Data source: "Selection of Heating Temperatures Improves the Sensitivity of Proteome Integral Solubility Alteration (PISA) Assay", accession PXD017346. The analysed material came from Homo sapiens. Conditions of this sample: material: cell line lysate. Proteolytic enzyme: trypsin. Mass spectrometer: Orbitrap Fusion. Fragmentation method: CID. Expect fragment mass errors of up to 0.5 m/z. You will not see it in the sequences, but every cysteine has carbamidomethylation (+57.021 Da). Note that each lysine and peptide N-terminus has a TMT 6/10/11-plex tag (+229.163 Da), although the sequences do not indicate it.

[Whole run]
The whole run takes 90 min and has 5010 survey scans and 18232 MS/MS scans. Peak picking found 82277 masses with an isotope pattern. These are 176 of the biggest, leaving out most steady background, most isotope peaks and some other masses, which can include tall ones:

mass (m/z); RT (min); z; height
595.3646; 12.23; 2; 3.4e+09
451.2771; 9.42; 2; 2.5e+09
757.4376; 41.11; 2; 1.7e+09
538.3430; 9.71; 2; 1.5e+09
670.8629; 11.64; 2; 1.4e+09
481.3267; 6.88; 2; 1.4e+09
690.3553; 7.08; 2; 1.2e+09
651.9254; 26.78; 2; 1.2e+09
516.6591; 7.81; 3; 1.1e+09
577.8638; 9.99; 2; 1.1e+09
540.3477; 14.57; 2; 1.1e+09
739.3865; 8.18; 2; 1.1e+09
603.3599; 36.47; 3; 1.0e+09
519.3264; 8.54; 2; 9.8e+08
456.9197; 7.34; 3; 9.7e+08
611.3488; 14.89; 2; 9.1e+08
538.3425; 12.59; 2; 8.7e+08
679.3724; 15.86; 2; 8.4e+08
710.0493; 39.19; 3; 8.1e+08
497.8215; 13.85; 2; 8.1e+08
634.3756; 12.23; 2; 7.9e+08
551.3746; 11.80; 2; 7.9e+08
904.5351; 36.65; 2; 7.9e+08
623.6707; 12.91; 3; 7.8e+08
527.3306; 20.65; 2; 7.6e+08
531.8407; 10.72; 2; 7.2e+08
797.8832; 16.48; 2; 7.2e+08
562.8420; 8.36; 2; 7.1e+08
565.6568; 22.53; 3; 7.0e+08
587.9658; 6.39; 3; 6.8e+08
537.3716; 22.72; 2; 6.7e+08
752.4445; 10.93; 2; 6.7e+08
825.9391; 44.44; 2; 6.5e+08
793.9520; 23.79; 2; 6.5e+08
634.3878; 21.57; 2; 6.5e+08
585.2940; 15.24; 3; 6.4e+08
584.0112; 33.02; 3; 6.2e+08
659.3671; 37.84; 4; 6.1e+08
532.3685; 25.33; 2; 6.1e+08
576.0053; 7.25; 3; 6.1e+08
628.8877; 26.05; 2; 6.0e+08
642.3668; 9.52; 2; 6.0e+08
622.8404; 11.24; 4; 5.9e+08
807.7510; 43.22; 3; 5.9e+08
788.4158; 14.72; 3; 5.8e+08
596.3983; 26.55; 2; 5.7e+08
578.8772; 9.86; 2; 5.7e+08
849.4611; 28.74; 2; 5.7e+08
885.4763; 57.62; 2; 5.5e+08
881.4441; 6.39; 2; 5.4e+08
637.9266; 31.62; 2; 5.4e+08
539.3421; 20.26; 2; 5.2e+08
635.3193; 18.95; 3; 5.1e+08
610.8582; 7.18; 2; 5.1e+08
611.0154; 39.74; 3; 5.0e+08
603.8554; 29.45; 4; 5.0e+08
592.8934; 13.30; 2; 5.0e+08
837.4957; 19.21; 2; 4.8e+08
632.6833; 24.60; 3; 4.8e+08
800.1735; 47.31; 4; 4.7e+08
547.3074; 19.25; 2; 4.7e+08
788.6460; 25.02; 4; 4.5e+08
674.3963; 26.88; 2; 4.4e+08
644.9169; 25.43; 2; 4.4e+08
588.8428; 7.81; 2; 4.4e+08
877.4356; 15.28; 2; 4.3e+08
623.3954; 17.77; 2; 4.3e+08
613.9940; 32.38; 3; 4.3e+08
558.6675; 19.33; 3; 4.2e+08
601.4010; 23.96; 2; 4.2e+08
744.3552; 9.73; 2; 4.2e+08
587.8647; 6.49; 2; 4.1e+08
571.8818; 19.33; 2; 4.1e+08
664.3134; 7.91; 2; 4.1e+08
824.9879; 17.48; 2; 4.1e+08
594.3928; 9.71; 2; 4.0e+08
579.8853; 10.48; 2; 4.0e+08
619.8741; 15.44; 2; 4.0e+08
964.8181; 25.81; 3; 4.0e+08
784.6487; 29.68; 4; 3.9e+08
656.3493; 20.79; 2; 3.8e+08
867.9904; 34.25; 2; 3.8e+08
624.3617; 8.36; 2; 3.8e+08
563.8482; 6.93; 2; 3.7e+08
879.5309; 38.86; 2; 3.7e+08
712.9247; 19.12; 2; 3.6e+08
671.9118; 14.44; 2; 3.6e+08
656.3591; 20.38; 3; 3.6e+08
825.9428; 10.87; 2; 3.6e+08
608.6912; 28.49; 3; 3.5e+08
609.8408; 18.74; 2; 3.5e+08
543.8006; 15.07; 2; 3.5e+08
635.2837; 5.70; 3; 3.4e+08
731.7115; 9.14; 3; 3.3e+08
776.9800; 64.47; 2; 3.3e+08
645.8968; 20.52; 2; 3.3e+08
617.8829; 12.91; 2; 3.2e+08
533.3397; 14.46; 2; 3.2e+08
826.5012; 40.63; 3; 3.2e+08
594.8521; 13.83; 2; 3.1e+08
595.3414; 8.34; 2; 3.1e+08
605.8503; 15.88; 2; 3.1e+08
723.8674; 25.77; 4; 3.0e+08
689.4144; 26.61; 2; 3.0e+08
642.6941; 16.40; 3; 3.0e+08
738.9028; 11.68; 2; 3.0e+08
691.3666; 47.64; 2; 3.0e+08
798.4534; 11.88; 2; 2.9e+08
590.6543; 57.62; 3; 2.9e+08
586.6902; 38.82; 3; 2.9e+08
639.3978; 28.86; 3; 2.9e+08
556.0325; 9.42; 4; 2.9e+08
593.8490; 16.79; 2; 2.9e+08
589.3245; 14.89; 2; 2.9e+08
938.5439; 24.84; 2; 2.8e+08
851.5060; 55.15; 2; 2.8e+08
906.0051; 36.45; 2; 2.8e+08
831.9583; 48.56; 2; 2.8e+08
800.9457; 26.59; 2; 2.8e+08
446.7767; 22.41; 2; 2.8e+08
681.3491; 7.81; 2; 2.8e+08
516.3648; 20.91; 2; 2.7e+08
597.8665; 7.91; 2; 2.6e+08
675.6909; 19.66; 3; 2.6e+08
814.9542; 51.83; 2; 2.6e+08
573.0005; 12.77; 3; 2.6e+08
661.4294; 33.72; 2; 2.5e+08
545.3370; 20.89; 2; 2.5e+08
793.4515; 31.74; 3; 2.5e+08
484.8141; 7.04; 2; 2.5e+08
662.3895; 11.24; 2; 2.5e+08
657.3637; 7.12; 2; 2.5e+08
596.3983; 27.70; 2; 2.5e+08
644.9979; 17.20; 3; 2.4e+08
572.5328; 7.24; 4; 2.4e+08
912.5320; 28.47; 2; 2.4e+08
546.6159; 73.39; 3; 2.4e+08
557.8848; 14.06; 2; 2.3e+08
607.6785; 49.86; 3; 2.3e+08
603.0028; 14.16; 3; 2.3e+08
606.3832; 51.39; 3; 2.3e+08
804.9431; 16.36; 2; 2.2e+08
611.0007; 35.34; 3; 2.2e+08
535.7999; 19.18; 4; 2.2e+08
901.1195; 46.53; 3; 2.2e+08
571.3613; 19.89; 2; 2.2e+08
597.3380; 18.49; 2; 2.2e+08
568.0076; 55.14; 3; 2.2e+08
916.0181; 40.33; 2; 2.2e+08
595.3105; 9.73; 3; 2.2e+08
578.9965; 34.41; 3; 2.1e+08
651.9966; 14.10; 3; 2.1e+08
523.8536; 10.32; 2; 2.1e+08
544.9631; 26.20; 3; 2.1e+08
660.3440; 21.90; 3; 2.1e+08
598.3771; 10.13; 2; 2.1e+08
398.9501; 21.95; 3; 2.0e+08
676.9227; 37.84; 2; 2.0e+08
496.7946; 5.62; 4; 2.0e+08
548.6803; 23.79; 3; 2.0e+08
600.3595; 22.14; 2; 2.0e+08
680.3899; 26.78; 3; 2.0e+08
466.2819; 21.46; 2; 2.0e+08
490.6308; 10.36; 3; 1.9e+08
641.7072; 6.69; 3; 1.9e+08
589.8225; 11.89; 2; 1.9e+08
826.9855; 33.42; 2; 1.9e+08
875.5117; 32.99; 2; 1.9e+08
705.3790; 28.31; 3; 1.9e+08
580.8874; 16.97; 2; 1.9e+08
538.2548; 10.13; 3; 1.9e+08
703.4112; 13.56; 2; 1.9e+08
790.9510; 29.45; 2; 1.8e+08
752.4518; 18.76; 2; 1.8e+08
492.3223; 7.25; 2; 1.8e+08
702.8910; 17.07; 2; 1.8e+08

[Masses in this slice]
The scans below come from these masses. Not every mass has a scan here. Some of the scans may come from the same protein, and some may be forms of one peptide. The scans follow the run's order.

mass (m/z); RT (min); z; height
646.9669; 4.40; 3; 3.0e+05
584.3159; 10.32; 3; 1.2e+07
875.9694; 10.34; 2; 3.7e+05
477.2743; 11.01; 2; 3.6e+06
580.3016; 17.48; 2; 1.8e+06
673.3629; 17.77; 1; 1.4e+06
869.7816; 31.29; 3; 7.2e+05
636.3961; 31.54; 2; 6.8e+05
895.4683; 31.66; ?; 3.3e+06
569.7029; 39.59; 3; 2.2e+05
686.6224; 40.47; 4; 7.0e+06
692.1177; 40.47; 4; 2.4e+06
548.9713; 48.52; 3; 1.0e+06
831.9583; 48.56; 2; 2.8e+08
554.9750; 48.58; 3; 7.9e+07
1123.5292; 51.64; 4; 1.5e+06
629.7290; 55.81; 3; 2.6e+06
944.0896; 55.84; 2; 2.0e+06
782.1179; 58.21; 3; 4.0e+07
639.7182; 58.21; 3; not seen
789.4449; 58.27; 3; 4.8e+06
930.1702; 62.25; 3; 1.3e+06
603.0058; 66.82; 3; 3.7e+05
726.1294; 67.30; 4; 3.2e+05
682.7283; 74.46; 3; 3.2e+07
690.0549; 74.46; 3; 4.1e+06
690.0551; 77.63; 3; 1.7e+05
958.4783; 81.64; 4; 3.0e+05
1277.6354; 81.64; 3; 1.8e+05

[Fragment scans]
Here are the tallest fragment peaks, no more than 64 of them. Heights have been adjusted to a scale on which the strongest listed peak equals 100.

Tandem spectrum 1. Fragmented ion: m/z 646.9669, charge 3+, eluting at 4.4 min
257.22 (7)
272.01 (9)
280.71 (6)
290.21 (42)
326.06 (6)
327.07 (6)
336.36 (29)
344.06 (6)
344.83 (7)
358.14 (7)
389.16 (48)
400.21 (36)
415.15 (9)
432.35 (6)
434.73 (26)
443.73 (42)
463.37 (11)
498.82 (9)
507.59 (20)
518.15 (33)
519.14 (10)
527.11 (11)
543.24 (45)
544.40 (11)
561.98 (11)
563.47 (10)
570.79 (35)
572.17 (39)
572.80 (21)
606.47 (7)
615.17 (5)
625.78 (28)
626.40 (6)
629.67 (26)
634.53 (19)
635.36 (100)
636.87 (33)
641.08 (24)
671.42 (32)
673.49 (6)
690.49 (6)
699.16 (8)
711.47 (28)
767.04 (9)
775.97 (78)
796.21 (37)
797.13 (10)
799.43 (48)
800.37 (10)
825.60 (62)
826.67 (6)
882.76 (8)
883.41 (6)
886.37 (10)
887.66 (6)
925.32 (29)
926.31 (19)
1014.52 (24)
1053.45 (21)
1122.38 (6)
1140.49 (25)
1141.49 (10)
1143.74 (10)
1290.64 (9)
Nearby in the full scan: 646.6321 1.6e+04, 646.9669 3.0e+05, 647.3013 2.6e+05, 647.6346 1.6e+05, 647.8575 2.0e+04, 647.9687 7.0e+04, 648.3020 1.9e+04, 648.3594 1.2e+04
Marked peaks:
y2	290.21
y3	389.16
y4	518.15
y6	796.21
y7	925.32
y7^2	463.37
y8	1053.45
y8^2	527.11
y9	1140.49
y9^2	570.79
y11^2	699.16
b2	358.14
b3	415.15
b4	543.24
b5	671.42
b5^2	336.36
b6	799.43
b6^2	400.21
b7	886.37
b7^2	443.73
b8	1014.52
b9^2	572.17
b10	1290.64
b11^2	711.47
b12^2	775.97
b13^2	825.60
b14^2	882.76
y9-H2O	1122.38
y10-H2O^2	625.78
b7-H2O^2	434.73
b8-H2O^2	498.82
b9-H2O^2	563.47
b10-H2O^2	636.87
b12-H2O^2	767.04
p-H2O^3	641.08
y4 13C	519.14
b4 13C	544.40
y6 13C	797.13
b6 13C	800.37
y7 13C	926.31
y9 13C	1141.49
Candidates:
1. GAGQQQSQEM[Oxidation]MEVDR	favoured
2. GAGQQQSQEMM[Oxidation]EVDR	outside chance
Localization is not certain.
From: Protein phosphatase 1 regulatory subunit 7 (PPP1R7, Q15435)

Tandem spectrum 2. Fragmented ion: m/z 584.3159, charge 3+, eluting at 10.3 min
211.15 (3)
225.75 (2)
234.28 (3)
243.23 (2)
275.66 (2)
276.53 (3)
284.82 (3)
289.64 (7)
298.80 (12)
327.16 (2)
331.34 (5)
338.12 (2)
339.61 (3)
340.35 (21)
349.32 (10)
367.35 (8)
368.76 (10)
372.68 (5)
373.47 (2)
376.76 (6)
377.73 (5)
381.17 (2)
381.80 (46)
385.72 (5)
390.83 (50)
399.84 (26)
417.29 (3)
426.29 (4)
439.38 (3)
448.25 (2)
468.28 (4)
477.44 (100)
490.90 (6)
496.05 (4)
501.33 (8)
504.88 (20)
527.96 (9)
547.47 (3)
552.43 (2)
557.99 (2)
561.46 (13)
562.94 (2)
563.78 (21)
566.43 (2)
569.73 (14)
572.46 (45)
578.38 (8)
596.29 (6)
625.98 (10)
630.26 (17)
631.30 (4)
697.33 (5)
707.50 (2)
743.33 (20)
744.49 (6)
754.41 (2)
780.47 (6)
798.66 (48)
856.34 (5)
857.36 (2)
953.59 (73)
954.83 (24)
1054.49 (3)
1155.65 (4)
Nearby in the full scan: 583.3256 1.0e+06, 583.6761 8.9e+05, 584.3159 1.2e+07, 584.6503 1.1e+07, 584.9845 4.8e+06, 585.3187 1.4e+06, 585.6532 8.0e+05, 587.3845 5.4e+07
Marked peaks:
y2	338.12
y3	501.33
y4	630.26
y5	743.33
y7	953.59
y7^2	477.44
y8	1054.49
y8^2	527.96
y9	1155.65
b1	367.35
b3	596.29
b3^2	298.80
b4	697.33
b4^2	349.32
b5	798.66
b5^2	399.84
b7^2	504.88
b8^2	561.46
b9^2	625.98
b10^2	707.50
b4-H2O^2	340.35
y9-H2O^2 or y9-NH3^2	569.73
y9^2 or b3-H2O	578.38
y4 13C	631.30
y5 13C	744.49
Candidates:
1. HTQTTPLIEYYR	secure
From: Adenylate kinase 2, mitochondrial (AK2, P54819)

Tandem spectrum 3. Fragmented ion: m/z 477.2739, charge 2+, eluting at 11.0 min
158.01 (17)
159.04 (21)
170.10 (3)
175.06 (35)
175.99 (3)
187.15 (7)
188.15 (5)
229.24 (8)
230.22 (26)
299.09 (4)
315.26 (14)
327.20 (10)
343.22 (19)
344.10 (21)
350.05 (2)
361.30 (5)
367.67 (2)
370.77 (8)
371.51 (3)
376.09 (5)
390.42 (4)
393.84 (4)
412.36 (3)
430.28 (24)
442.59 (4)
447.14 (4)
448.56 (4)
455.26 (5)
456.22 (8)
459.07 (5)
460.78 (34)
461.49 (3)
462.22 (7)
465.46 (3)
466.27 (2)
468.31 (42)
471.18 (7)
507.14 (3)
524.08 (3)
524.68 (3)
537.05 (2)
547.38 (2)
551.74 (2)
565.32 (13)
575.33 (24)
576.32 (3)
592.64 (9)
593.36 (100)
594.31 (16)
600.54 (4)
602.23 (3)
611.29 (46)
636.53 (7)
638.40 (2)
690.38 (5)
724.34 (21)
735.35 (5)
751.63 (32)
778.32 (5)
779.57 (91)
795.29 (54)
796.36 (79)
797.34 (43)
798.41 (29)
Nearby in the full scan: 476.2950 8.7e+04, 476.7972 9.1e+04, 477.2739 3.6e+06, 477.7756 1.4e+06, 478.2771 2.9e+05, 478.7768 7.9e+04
Marked peaks: none made
Candidates: unknown

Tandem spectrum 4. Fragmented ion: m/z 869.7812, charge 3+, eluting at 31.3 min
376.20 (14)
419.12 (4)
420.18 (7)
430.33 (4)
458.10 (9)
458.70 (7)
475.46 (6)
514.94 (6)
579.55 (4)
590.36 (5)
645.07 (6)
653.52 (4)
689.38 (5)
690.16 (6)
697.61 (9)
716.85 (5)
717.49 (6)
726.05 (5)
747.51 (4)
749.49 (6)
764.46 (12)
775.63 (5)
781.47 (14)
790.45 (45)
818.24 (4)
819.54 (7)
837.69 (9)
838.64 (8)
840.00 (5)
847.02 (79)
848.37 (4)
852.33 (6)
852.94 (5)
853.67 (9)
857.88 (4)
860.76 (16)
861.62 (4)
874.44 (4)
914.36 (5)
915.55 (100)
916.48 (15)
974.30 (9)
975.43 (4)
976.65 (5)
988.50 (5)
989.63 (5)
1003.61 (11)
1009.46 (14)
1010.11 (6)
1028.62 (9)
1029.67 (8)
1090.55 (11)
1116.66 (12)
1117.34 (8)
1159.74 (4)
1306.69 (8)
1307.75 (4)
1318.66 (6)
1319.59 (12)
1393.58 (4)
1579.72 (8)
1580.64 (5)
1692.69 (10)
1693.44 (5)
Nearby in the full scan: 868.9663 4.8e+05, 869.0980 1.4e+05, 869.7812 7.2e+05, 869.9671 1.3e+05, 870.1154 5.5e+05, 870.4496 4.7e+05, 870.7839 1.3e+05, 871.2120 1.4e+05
Marked peaks:
y1	376.20
y2	475.46
y3	590.36
y4	689.38
y6	915.55
y7	1028.62
y7^2	514.94
y8^2	579.55
b2	430.33
b6	874.44
b7	1003.61
b8	1090.55
b10	1306.69
b11	1393.58
b11^2	697.61
b12^2	726.05
b13	1579.72
b13^2	790.45
b14	1692.69
b14^2	847.02
b17^2	1009.46
b19^2	1116.66
b12-H2O^2	716.85
b13-H2O^2	781.47
y6 13C	916.48
y7 13C	1029.67
b10 13C	1307.75
b13 13C	1580.64
Candidates:
1. SLSEEVESSESGELPEVDVK	secure
From: A-kinase anchor protein 11 (AKAP11, Q9UKA4)

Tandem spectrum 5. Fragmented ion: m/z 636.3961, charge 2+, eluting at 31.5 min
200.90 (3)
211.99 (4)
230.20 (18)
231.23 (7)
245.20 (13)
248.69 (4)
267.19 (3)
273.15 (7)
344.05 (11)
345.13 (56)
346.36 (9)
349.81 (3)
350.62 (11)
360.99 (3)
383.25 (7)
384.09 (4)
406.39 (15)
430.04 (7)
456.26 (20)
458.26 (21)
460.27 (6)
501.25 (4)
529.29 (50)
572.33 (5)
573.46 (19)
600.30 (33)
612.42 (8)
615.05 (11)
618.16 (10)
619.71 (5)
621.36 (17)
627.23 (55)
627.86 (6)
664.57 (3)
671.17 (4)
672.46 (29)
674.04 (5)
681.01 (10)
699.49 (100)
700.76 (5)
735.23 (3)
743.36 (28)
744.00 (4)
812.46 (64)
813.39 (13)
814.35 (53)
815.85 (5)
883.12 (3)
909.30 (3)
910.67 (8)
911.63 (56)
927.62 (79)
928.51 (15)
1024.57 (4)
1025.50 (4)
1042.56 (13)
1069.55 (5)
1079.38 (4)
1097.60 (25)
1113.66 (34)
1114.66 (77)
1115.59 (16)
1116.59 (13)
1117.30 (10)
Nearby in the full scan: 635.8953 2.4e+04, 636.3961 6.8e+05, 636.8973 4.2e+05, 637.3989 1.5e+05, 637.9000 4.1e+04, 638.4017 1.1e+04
Marked peaks:
y4	460.27
y5	573.46
y6	672.46
y7	743.36
y8	814.35
y9	927.62
b1	345.13
b2	458.26
b3	529.29
b4	600.30
b5	699.49
b6	812.46
b7	911.63
b9	1097.60
y2-NH3	245.20
a3	501.25
a4	572.33
p-H2O^2	627.23
b6 13C	813.39
y9 13C	928.51
Candidates:
1. DLAAVLVVSR	secure
From: NACHT, LRR and PYD domains-containing protein 2 (NLRP2, Q9NX02)

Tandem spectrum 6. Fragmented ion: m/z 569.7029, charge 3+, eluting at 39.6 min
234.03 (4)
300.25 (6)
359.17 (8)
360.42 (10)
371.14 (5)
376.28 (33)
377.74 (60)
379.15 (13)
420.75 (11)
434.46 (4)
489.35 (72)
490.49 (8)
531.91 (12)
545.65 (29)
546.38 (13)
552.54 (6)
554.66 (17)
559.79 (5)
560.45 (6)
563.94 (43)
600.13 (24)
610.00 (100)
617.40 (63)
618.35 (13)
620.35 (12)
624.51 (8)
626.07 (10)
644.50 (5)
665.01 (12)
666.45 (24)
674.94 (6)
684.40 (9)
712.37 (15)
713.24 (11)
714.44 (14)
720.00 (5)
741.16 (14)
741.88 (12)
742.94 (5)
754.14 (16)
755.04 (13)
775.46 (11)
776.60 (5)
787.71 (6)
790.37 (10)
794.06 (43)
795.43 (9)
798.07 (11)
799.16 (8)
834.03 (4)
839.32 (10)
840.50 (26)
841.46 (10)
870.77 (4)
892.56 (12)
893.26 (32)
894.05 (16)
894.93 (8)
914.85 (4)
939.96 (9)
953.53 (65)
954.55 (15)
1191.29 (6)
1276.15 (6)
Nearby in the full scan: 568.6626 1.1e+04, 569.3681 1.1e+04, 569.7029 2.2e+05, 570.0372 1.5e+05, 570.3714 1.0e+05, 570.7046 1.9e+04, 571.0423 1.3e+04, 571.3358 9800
Marked peaks:
y1	376.28
y2	489.35
y3	617.40
y4^2	377.74
y5^2	434.46
y10^2	674.94
b1	359.17
b4	684.40
b5^2	371.14
b6	840.50
b6^2	420.75
b7	953.53
b9^2	610.00
y8-H2O^2	559.79
b4-H2O or b10^2	666.45
p-H2O^3	563.94
y2 13C	490.49
b6 13C	841.46
b7 13C	954.55
Candidates:
1. EIVIGVLHQLK	secure
From: Max-like protein X (MLX, Q9UH92)

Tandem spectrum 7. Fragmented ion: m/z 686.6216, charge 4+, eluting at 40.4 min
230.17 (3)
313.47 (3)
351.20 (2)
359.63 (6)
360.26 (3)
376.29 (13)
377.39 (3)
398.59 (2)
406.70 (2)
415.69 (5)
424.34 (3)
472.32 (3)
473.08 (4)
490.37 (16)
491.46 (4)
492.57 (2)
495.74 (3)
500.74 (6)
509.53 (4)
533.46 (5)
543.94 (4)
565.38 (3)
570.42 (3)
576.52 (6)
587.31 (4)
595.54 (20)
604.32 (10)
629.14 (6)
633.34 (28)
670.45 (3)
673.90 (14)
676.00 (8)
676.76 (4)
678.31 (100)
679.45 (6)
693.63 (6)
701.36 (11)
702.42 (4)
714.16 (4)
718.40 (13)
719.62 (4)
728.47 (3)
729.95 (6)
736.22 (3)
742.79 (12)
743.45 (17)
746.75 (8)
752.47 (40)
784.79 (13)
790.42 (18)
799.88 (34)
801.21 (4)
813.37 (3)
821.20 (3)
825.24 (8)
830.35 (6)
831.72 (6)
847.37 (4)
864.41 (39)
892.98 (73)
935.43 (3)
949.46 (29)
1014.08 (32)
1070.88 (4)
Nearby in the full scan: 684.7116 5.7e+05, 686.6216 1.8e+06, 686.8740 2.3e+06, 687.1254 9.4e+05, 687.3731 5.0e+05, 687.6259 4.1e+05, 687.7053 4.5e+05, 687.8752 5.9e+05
Marked peaks:
y1	376.29
y2	490.37
y3	604.32
y4	718.40
y5	847.37
b11^2	742.79
b12^2	799.88
b13^2	864.41
b15^2	949.46
y4-NH3	701.36
y1 13C	377.39
y2 13C	491.46
y4-NH3 13C	702.42
Candidates:
1. ELYLSHNGIEVIEGLENNNK	secure
From: Protein phosphatase 1 regulatory subunit 7 (PPP1R7, Q15435)

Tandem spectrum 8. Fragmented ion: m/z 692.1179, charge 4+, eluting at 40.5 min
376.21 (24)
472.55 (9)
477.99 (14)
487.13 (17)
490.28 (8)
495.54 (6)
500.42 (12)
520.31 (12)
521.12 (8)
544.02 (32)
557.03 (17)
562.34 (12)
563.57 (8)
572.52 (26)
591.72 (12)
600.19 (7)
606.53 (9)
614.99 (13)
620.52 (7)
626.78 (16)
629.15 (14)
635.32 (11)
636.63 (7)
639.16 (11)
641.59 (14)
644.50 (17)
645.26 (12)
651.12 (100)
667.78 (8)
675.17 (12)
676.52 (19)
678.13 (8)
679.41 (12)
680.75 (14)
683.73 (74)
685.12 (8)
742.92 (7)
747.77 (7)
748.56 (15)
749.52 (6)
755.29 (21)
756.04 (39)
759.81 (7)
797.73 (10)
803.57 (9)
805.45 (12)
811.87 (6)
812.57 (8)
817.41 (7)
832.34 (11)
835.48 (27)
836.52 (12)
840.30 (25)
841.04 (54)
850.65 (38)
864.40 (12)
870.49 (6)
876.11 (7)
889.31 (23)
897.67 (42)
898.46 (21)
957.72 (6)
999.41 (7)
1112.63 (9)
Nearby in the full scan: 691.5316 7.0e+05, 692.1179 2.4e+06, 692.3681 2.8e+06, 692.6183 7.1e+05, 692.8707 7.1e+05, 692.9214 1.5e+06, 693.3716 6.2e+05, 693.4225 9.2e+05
Against scan 7, this peptide measures about 21.99 Da heavier. Recurring here: that scan's b11^2, b13^2, y1 and y2.
Marked peaks:
y1	376.21
y2	490.28
y7^2	520.31
y9^2	641.59
y11^2	755.29
y12^2	811.87
y13^2	840.30
y14^2	897.67
y15^3	644.50
b3	635.32
b4	748.56
b5	835.48
b7^2	544.02
b8^2	572.52
b9^2	629.15
b11^2	742.92
b13^2	864.40
b5-H2O	817.41
b4 13C	749.52
b5 13C	836.52
Candidates:
1. ELYLSHNGIEVIEGLENNNK, carrying a sodium ion in place of a proton (+21.982 Da) at an undetermined site	probable
From: Protein phosphatase 1 regulatory subunit 7 (PPP1R7, Q15435)

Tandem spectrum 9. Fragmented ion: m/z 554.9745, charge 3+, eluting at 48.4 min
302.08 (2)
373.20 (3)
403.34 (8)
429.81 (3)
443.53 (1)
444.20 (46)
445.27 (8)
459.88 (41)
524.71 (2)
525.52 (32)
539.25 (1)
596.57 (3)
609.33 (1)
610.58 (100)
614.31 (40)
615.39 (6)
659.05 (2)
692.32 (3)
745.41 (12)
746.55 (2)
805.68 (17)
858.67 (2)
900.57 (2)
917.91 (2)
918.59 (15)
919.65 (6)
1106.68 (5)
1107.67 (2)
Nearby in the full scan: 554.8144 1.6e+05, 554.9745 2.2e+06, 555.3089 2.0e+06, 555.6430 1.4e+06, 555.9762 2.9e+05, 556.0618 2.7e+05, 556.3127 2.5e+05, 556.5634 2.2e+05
Marked peaks:
y4	444.20
y6	614.31
y7	745.41
y7^2	373.20
y8^2	429.81
b4	692.32
b5	805.68
b5^2	403.34
b6	918.59
b6^2	459.88
b7^2	525.52
b8	1106.68
b9^2	610.58
y4 13C	445.27
y6 13C	615.39
y7 13C	746.55
b6 13C	919.65
b8 13C	1107.67
Candidates:
1. AVEYLLMGIPGDR	secure
From: UV excision repair protein RAD23 homolog B (RAD23B, P54727)

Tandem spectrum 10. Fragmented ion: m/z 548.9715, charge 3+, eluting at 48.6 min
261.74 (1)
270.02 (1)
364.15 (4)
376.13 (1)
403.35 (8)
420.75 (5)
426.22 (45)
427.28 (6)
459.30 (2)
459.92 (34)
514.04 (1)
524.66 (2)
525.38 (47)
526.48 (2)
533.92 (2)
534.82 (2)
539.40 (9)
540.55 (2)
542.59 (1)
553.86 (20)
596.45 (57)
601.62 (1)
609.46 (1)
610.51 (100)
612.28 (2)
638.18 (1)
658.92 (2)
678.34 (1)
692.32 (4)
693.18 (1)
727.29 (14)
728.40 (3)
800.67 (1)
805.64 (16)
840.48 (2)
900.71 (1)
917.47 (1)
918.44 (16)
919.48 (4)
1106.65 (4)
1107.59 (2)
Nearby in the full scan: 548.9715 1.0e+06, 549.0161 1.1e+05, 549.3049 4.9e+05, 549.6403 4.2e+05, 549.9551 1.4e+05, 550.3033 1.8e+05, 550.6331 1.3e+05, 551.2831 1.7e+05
Against scan 9, this peptide measures about 18.01 Da lighter. The peaks in common include that scan's b4, b5, b5^2, b6, b6^2, b7^2, b8 and b9^2. Moved by the same mass, divided by the ion's charge: scan 9's y4 to 426.22, y6 to 596.45, y7 to 727.29, y7^2 to 364.15, y8^2 to 420.75.
Marked peaks:
y4	426.22
y5	539.40
y6	596.45
y7	727.29
y7^2	364.15
y8	840.48
y8^2	420.75
b4	692.32
b5	805.64
b5^2	403.35
b6	918.44
b6^2	459.92
b7^2	525.38
b8	1106.65
b8^2	553.86
b9^2	610.51
y4 13C	427.28
y5 13C	540.55
b4 13C	693.18
y7 13C	728.40
b6 13C	919.48
b8 13C	1107.59
Candidates:
1. AVEYLLMGIPGD[Dehydrated]R	favoured
From: UV excision repair protein RAD23 homolog B (RAD23B, P54727), if the peptide is right

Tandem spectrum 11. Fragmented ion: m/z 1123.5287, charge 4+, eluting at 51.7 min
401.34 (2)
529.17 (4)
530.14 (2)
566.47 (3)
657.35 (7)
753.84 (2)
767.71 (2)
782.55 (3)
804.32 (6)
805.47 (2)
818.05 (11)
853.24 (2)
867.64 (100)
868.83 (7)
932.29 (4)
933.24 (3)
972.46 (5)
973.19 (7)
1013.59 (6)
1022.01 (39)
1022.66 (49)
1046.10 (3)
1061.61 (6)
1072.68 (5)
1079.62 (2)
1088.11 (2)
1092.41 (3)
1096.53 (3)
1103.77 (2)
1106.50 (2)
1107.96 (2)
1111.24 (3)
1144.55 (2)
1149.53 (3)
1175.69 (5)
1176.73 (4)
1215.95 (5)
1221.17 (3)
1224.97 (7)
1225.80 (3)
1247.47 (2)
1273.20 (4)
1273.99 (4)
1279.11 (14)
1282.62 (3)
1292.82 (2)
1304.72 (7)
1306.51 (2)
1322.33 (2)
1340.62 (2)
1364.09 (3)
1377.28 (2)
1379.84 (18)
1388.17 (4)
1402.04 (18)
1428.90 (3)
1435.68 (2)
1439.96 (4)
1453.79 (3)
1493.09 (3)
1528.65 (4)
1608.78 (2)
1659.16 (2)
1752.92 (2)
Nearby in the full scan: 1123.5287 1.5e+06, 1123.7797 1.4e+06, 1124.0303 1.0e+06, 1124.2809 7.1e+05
Marked peaks:
y3	401.34
y4	529.17
y5	657.35
y6	804.32
y9	1175.69
y10	1304.72
y20^2	1224.97
y23^2	1379.84
b13^2	818.05
b14^2	867.64
b16^2	972.46
b17^2	1022.01
b22^2	1306.51
b23^2	1364.09
b25^2	1493.09
b32^3	1279.11
y6 13C	805.47
Candidates:
1. AADDREEDGCSQAVPLVPLTEEN[Deamidated]EEAMENEQFQQLLR	uncertain
2. AADDREEDGCSQAVPLVPLTEENEEAMENEQFQQLLR with an M+1 precursor	outside chance
The extra dalton could be deamidation or an isotope peak.
From: Protein timeless homolog (TIMELESS, Q9UNS1)

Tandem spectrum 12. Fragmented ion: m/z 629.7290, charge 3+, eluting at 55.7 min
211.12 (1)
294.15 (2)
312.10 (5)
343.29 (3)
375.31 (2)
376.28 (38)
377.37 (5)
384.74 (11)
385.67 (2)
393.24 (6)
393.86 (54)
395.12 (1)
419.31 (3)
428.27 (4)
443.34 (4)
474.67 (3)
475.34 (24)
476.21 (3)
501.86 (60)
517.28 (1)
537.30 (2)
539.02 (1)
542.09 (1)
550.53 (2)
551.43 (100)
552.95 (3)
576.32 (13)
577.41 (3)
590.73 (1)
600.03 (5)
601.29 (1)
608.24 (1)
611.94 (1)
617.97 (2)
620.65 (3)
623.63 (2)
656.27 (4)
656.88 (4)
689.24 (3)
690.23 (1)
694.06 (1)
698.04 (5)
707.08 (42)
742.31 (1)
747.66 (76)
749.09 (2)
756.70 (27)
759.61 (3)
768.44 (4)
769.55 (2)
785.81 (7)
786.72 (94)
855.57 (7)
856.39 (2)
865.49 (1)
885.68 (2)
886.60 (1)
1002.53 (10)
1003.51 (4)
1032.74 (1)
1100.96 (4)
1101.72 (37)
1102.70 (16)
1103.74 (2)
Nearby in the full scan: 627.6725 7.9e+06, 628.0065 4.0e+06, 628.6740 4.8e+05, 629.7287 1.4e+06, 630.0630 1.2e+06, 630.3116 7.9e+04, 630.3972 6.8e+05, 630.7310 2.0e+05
Marked peaks:
y1	376.28
y2	475.34
y3	576.32
y5	786.72
y5^2	393.86
y6^2	443.34
b1	343.29
b6	855.57
b6^2	428.27
b7	1002.53
b7^2	501.86
b8	1101.72
b8^2	551.43
b9^2	600.03
b11^2	707.08
b12^2	756.70
y5-H2O	768.44
y5-H2O^2	384.74
b6-H2O^2	419.31
b11-H2O^2	698.04
b12-H2O^2	747.66
y1 13C	377.37
y2 13C	476.21
y3 13C	577.41
y5-H2O 13C	769.55
b6 13C	856.39
b7 13C	1003.51
b8 13C	1102.70
Candidates:
1. IPNTSLFVPLTVK	secure
From: ATP-dependent RNA helicase SUPV3L1, mitochondrial (SUPV3L1, Q8IYB8)

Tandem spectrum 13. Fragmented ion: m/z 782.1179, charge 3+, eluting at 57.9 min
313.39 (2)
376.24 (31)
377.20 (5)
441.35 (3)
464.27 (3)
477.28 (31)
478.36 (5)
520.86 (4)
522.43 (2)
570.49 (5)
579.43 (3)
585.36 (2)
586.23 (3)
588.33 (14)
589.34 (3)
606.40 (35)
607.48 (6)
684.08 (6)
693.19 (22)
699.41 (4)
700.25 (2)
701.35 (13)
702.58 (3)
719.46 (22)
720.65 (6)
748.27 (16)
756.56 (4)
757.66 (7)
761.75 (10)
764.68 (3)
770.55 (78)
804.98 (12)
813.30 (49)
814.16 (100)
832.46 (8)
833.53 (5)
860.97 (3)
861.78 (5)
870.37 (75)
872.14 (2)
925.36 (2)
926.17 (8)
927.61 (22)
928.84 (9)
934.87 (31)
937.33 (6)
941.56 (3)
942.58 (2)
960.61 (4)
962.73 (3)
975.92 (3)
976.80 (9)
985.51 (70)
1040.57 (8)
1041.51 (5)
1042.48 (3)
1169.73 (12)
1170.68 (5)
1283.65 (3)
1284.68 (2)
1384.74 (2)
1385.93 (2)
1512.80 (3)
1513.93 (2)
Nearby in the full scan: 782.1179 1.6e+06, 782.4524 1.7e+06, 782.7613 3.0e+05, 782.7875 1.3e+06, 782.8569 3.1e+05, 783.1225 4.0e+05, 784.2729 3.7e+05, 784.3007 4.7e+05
Marked peaks:
y1	376.24
y2	477.28
y3	606.40
y4	719.46
y5	832.46
y6	960.61
b4	701.35
b6	927.61
b7	1040.57
b8	1169.73
b8^2	585.36
b9	1283.65
b10	1384.74
b10^2	693.19
b11	1512.80
b12^2	813.30
b13^2	870.37
b14^2	934.87
b15^2	985.51
y8-H2O^2	579.43
b13-H2O^2	860.97
y8^2 or y3-H2O	588.33
b11-H2O^2 or b11-NH3^2	748.27
y1 13C	377.20
y2 13C	478.36
y3 13C	607.48
y4 13C	720.65
y5 13C	833.53
b7 13C	1041.51
b8 13C	1170.68
b9 13C	1284.68
b11 13C	1513.93
Candidates:
1. EVENLILENTQLLETK	secure
From: C-Jun-amino-terminal kinase-interacting protein 4 (SPAG9, O60271)

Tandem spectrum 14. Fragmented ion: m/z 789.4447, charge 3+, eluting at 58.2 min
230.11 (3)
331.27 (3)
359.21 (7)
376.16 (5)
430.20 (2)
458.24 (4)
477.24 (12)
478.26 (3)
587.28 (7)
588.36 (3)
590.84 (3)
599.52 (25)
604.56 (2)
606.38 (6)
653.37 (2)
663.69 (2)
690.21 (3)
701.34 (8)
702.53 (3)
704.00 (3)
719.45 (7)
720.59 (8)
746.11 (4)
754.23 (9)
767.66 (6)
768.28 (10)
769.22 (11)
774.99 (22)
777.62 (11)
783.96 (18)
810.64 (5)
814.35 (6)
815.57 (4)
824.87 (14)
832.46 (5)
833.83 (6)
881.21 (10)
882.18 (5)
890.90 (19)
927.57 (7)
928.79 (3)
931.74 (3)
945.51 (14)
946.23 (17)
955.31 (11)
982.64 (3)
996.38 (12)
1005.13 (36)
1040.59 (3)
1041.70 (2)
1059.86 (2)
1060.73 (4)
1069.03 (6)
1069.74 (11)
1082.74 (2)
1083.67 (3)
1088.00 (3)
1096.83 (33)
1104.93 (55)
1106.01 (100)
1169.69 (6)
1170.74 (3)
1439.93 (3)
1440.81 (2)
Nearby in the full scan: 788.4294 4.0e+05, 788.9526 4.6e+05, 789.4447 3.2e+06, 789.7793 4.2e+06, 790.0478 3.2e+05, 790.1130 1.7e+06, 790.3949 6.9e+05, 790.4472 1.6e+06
Marked peaks: none made
Candidates: unidentified

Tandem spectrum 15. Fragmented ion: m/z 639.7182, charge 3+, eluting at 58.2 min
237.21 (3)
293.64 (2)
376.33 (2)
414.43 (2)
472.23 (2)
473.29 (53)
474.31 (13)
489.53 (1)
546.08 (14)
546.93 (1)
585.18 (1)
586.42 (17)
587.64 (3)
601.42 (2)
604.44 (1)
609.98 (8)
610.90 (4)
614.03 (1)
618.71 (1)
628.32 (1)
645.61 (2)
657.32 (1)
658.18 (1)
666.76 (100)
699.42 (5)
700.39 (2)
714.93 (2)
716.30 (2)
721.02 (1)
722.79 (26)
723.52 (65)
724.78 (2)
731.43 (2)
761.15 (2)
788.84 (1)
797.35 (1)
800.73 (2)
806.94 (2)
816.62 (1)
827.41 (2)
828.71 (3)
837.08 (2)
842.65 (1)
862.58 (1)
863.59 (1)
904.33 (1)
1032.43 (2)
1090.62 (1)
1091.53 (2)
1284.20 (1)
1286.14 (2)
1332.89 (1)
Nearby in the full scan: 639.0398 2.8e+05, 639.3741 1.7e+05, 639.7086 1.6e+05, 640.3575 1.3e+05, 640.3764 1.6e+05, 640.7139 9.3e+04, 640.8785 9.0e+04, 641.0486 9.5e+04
Marked peaks:
y2	473.29
y2^2	237.21
y3	586.42
y4	699.42
y5^2	414.43
b7^2	546.08
b8^2	609.98
b9^2	666.76
b10^2	722.79
y2 13C	474.31
y4 13C	700.39
Candidates:
1. NMLQFNLQILPK	secure
From: Eukaryotic translation initiation factor 3 subunit D (EIF3D, O15371)

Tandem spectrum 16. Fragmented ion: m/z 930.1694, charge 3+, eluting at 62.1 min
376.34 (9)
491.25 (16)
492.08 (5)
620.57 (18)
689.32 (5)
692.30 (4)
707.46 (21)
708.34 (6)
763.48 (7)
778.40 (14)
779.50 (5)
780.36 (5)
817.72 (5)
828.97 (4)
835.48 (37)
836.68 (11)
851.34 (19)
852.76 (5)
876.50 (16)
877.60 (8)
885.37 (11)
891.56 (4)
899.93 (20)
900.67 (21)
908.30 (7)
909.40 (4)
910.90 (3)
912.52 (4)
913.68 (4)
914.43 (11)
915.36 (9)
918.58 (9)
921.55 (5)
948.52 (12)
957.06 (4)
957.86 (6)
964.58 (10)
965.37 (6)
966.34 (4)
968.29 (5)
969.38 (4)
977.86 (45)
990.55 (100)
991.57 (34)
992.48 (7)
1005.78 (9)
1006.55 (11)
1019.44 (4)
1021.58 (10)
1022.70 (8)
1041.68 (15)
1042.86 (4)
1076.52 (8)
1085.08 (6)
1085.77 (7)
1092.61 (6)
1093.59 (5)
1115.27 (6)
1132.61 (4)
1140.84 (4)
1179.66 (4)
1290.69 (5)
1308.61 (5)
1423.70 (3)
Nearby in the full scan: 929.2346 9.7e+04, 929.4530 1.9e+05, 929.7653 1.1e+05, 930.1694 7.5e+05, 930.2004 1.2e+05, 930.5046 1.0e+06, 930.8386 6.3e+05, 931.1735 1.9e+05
Marked peaks:
y1	376.34
y2	491.25
y4	707.46
y5	778.40
y6	835.48
y7	948.52
y8	1019.44
y9	1132.61
y14^2	851.34
y15^2	899.93
y16^2	957.06
b6	876.50
b7	990.55
b11^2	692.30
b13^2	828.97
b14^2	885.37
b16^2	977.86
b18^2	1041.68
b19^2	1085.08
y4-H2O	689.32
y2 13C	492.08
y4 13C	708.34
y5 13C	779.50
b6 13C	877.60
b7 13C	991.57
Candidates:
1. N[Deamidated]FSAIINPPQACILAIGASEDK	probable
From: Dihydrolipoyllysine-residue acetyltransferase component of pyruvate dehydrogenase complex, mitochondrial (DLAT, P10515)

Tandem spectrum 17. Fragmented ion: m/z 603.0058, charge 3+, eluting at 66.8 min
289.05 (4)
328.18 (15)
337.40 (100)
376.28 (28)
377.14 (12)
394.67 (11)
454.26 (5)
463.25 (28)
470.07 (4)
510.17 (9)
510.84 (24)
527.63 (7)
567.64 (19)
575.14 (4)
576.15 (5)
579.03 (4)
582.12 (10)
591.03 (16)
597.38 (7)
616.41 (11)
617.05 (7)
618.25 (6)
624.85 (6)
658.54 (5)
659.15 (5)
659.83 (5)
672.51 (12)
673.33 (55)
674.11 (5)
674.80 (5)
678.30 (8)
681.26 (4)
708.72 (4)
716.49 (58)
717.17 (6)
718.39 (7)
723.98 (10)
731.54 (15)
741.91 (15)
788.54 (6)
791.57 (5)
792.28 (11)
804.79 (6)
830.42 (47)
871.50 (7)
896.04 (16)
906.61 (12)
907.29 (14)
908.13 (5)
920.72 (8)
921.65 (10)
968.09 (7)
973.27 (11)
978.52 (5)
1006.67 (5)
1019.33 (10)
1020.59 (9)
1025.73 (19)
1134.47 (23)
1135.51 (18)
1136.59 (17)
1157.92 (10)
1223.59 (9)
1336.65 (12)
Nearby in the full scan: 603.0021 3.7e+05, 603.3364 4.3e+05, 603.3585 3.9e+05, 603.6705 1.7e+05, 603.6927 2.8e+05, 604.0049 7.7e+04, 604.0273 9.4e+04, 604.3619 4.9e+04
Marked peaks:
y1	376.28
y2	463.25
y4	673.33
y4^2	337.40
y5	788.54
y5^2	394.67
y9^2	658.54
b3	678.30
b6	1019.33
b6^2	510.17
b7	1134.47
b7^2	567.64
b8^2	616.41
b10^2	716.49
b7 13C	1135.51
Candidates:
1. FDWLDLDPLSK	secure
From: Phosphatidylinositol 4-phosphate 3-kinase C2 domain-containing subunit alpha (PIK3C2A, O00443)

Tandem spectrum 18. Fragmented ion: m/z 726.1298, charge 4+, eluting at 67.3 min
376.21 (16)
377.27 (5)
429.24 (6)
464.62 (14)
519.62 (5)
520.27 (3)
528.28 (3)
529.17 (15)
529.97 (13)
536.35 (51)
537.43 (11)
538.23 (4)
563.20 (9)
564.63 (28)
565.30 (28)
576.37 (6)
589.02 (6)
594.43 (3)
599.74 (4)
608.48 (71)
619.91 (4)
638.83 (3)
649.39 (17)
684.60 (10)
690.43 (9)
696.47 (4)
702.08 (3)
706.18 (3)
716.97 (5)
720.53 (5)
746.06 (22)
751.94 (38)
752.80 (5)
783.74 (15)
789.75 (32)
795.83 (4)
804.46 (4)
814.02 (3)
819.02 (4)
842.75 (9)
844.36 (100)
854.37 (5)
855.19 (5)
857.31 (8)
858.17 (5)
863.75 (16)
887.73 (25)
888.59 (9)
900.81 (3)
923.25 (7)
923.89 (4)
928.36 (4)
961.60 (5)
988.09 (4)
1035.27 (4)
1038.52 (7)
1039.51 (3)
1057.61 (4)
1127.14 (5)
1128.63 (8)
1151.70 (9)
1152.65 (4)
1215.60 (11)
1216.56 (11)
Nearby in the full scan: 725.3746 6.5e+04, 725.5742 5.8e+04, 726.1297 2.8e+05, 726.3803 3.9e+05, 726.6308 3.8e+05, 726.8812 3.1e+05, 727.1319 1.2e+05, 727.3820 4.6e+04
Marked peaks:
y1	376.21
y2	536.35
y3	649.39
y4	720.53
y13^2	844.36
y14^2	887.73
y15^2	923.25
b5	857.31
b6	928.36
b7	1057.61
b8	1128.63
b9	1215.60
b9^2	608.48
b13^2	814.02
b14^2	863.75
b16^2	961.60
b19^2	1127.14
y2 13C	537.43
b5 13C	858.17
Candidates:
1. FYDMAAEASPDAQVPVFLALCK	secure
From: Protein sel-1 homolog 1 (SEL1L, Q9UBV2)

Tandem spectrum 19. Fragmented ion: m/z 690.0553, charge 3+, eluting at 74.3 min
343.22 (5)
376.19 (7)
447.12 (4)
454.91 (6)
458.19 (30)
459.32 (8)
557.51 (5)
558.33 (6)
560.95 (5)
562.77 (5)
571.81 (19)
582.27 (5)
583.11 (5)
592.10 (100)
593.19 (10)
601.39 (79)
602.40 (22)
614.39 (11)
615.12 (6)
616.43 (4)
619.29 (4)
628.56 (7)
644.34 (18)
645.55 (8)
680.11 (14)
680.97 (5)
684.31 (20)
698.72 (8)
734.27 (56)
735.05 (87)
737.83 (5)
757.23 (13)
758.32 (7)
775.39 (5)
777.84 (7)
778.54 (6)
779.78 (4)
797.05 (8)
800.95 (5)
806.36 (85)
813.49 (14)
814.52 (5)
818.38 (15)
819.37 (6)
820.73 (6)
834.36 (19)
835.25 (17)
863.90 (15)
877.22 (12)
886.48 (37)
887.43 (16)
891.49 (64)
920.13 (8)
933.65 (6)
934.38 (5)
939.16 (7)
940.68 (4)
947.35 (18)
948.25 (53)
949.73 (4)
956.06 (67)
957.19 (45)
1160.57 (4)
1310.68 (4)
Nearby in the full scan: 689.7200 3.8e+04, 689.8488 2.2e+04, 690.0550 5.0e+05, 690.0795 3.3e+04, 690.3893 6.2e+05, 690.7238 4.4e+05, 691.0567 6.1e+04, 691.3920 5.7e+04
Marked peaks:
y5	601.39
y8	948.25
y10^2	592.10
y14^2	806.36
y15^2	863.90
b1	343.22
b2	458.19
b4	644.34
b5	757.23
b6	886.48
b8^2	560.95
b11^2	734.27
b12^2	777.84
b13^2	834.36
b15^2	947.35
y7-NH3	818.38
p-H2O^3	684.31
b2 13C	459.32
y5 13C	602.40
b5 13C	758.32
y7-NH3 13C	819.37
b6 13C	887.43
Candidates:
1. LDSVIEFSIPDSLLIR plus a sodium ion in place of a proton (+21.982 Da), site not determined	probable
From: Adenylate kinase 2, mitochondrial (AK2, P54819)

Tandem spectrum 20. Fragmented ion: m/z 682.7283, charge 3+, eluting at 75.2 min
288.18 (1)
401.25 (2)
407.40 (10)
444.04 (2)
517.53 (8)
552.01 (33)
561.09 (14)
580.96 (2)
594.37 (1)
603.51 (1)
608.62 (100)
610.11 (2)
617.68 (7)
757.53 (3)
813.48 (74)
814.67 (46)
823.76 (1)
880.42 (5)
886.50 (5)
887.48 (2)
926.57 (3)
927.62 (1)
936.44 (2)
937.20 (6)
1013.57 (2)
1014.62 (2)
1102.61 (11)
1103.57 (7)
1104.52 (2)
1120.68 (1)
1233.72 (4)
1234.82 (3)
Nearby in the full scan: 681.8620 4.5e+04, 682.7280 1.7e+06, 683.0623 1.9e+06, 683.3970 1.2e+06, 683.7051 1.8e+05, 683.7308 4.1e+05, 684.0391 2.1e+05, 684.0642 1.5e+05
Relative to scan 19, this peptide measures about 21.98 Da lighter. The peaks in common include scan 19's b5, b6 and b8^2. Shifted by that mass: that scan's y8 to 926.57.
Marked peaks:
y2	288.18
y3	401.25
y7	813.48
y7^2	407.40
y8	926.57
y9	1013.57
b5	757.53
b6	886.50
b7^2	517.53
b8	1120.68
b8^2	561.09
b9	1233.72
b9^2	617.68
b8-H2O	1102.61
b8-H2O^2	552.01
b9-H2O^2	608.62
y7 13C	814.67
b6 13C	887.48
y8 13C	927.62
b8-H2O 13C	1103.57
b9 13C	1234.82
Candidates:
1. LDSVIEFSIPDSLLIR	probable
From: Adenylate kinase 2, mitochondrial (AK2, P54819)

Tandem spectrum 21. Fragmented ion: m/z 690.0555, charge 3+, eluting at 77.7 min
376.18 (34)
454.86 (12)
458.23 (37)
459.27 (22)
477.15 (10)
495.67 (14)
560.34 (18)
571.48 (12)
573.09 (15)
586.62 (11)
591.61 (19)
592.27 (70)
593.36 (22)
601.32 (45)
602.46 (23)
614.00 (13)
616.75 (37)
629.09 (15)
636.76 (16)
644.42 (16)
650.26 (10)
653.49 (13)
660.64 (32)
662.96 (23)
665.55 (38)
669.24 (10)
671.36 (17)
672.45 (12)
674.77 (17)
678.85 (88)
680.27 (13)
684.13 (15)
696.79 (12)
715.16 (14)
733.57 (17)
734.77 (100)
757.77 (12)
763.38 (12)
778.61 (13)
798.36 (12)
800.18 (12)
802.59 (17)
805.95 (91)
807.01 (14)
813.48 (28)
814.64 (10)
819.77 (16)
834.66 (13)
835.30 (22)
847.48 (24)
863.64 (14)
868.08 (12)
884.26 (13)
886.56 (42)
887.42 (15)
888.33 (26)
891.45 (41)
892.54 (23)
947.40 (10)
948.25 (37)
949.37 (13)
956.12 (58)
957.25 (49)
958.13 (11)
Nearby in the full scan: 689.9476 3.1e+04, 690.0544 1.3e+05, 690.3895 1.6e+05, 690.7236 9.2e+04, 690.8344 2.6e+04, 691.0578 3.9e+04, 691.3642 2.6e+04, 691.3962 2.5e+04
Same precursor as scan 19, but 3 min later. The peaks in common include that scan's b6, b13^2, b15^2, y5, y8, y10^2, y14^2 and y15^2.
Marked peaks:
y5	601.32
y7	835.30
y8	948.25
y10^2	592.27
y14^2	805.95
y15^2	863.64
b2	458.23
b4	644.42
b6	886.56
b11^2	734.77
b13^2	834.66
b14^2	891.45
b15^2	947.40
p-H2O^3	684.13
y5 13C	602.46
b6 13C	887.42
y8 13C	949.37
Candidates:
1. LDSVIEFSIPDSLLIR with a sodium ion in place of a proton (+21.982 Da); the site is not settled	probable
From: Adenylate kinase 2, mitochondrial (AK2, P54819)

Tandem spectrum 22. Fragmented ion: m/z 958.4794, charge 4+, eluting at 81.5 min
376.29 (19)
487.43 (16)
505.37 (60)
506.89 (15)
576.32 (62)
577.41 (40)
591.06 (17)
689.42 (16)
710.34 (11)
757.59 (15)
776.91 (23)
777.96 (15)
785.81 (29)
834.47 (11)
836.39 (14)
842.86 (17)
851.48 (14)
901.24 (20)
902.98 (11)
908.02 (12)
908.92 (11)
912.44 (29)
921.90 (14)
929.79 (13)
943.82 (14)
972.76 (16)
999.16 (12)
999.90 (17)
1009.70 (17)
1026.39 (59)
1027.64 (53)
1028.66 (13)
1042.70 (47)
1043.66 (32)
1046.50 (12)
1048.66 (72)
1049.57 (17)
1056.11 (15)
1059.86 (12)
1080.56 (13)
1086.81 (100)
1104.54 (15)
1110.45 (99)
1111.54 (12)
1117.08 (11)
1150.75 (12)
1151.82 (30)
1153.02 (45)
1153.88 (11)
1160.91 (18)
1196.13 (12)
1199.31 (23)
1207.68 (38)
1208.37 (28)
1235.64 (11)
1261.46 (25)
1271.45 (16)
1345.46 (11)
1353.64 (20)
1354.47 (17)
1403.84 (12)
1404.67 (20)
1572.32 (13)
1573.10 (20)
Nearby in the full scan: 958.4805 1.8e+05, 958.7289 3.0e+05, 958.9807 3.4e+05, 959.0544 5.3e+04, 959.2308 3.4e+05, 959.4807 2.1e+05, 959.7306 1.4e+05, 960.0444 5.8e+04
Marked peaks:
y1	376.29
y2	505.37
y3	576.32
y4	689.42
y5	836.39
y14^2	1009.70
b6	912.44
b7	1026.39
b19^2	1150.75
Candidates:
1. LPDEVENPGMNSGMLEEDLIQYYQFLAEK	probable
From: Protein sel-1 homolog 1 (SEL1L, Q9UBV2)

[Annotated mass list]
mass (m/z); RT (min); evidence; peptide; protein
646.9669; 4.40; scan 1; GAGQQQSQEM[Oxidation]MEVDR (site uncertain); PPP1R7
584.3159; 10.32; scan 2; HTQTTPLIEYYR; AK2
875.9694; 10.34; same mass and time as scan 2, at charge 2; HTQTTPLIEYYR; AK2
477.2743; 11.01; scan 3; not assigned; -
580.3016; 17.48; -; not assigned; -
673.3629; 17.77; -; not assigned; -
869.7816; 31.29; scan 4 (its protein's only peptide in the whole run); SLSEEVESSESGELPEVDVK; AKAP11 (rests on one peptide)
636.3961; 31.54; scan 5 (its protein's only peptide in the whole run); DLAAVLVVSR; NLRP2 (rests on one peptide)
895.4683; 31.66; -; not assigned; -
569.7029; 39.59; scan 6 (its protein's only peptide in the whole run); EIVIGVLHQLK; MLX (rests on one peptide)
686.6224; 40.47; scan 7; ELYLSHNGIEVIEGLENNNK; PPP1R7
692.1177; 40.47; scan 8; ELYLSHNGIEVIEGLENNNK + a sodium ion in place of a proton (+21.982 Da) (site open); PPP1R7
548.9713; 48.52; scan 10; AVEYLLMGIPGD[Dehydrated]R (uncertain); RAD23B, if the peptide is right
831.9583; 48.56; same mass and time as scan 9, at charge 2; AVEYLLMGIPGDR; RAD23B
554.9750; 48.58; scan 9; AVEYLLMGIPGDR; RAD23B
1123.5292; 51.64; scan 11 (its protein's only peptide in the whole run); AADDREEDGCSQAVPLVPLTEEN[Deamidated]EEAMENEQFQQLLR (uncertain); TIMELESS (rests on one peptide)
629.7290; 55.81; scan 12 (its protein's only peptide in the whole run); IPNTSLFVPLTVK; SUPV3L1 (rests on one peptide)
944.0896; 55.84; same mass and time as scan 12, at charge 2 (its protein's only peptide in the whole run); IPNTSLFVPLTVK; SUPV3L1 (rests on one peptide)
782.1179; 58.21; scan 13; EVENLILENTQLLETK; SPAG9
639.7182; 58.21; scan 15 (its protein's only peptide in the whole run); NMLQFNLQILPK; EIF3D (rests on one peptide)
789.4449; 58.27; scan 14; not assigned; -
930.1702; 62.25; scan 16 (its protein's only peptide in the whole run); N[Deamidated]FSAIINPPQACILAIGASEDK; DLAT (rests on one peptide)
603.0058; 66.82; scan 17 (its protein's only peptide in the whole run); FDWLDLDPLSK; PIK3C2A (rests on one peptide)
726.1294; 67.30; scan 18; FYDMAAEASPDAQVPVFLALCK; SEL1L
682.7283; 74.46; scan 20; LDSVIEFSIPDSLLIR; AK2
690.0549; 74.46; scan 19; LDSVIEFSIPDSLLIR, carrying a sodium ion in place of a proton (+21.982 Da) at an undetermined site; AK2
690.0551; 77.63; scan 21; LDSVIEFSIPDSLLIR with a sodium ion in place of a proton (+21.982 Da); the site is not settled; AK2
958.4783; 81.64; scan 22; LPDEVENPGMNSGMLEEDLIQYYQFLAEK; SEL1L
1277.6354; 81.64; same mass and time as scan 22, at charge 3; LPDEVENPGMNSGMLEEDLIQYYQFLAEK; SEL1L

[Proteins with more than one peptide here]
- Scans 1, 7 and 8: 2 peptides of Protein phosphatase 1 regulatory subunit 7 (PPP1R7, Q15435). These scans cover residues 6-20 and 256-275 of its 360 residues.
- Scans 2, 19, 20 and 21: 2 peptides of Adenylate kinase 2, mitochondrial (AK2, P54819). These scans cover residues 122-137 and 191-202 of its 239 residues.
- Scans 18 and 22: 2 peptides of Protein sel-1 homolog 1 (SEL1L, Q9UBV2). These scans cover residues 342-370 and 690-711 of its 794 residues.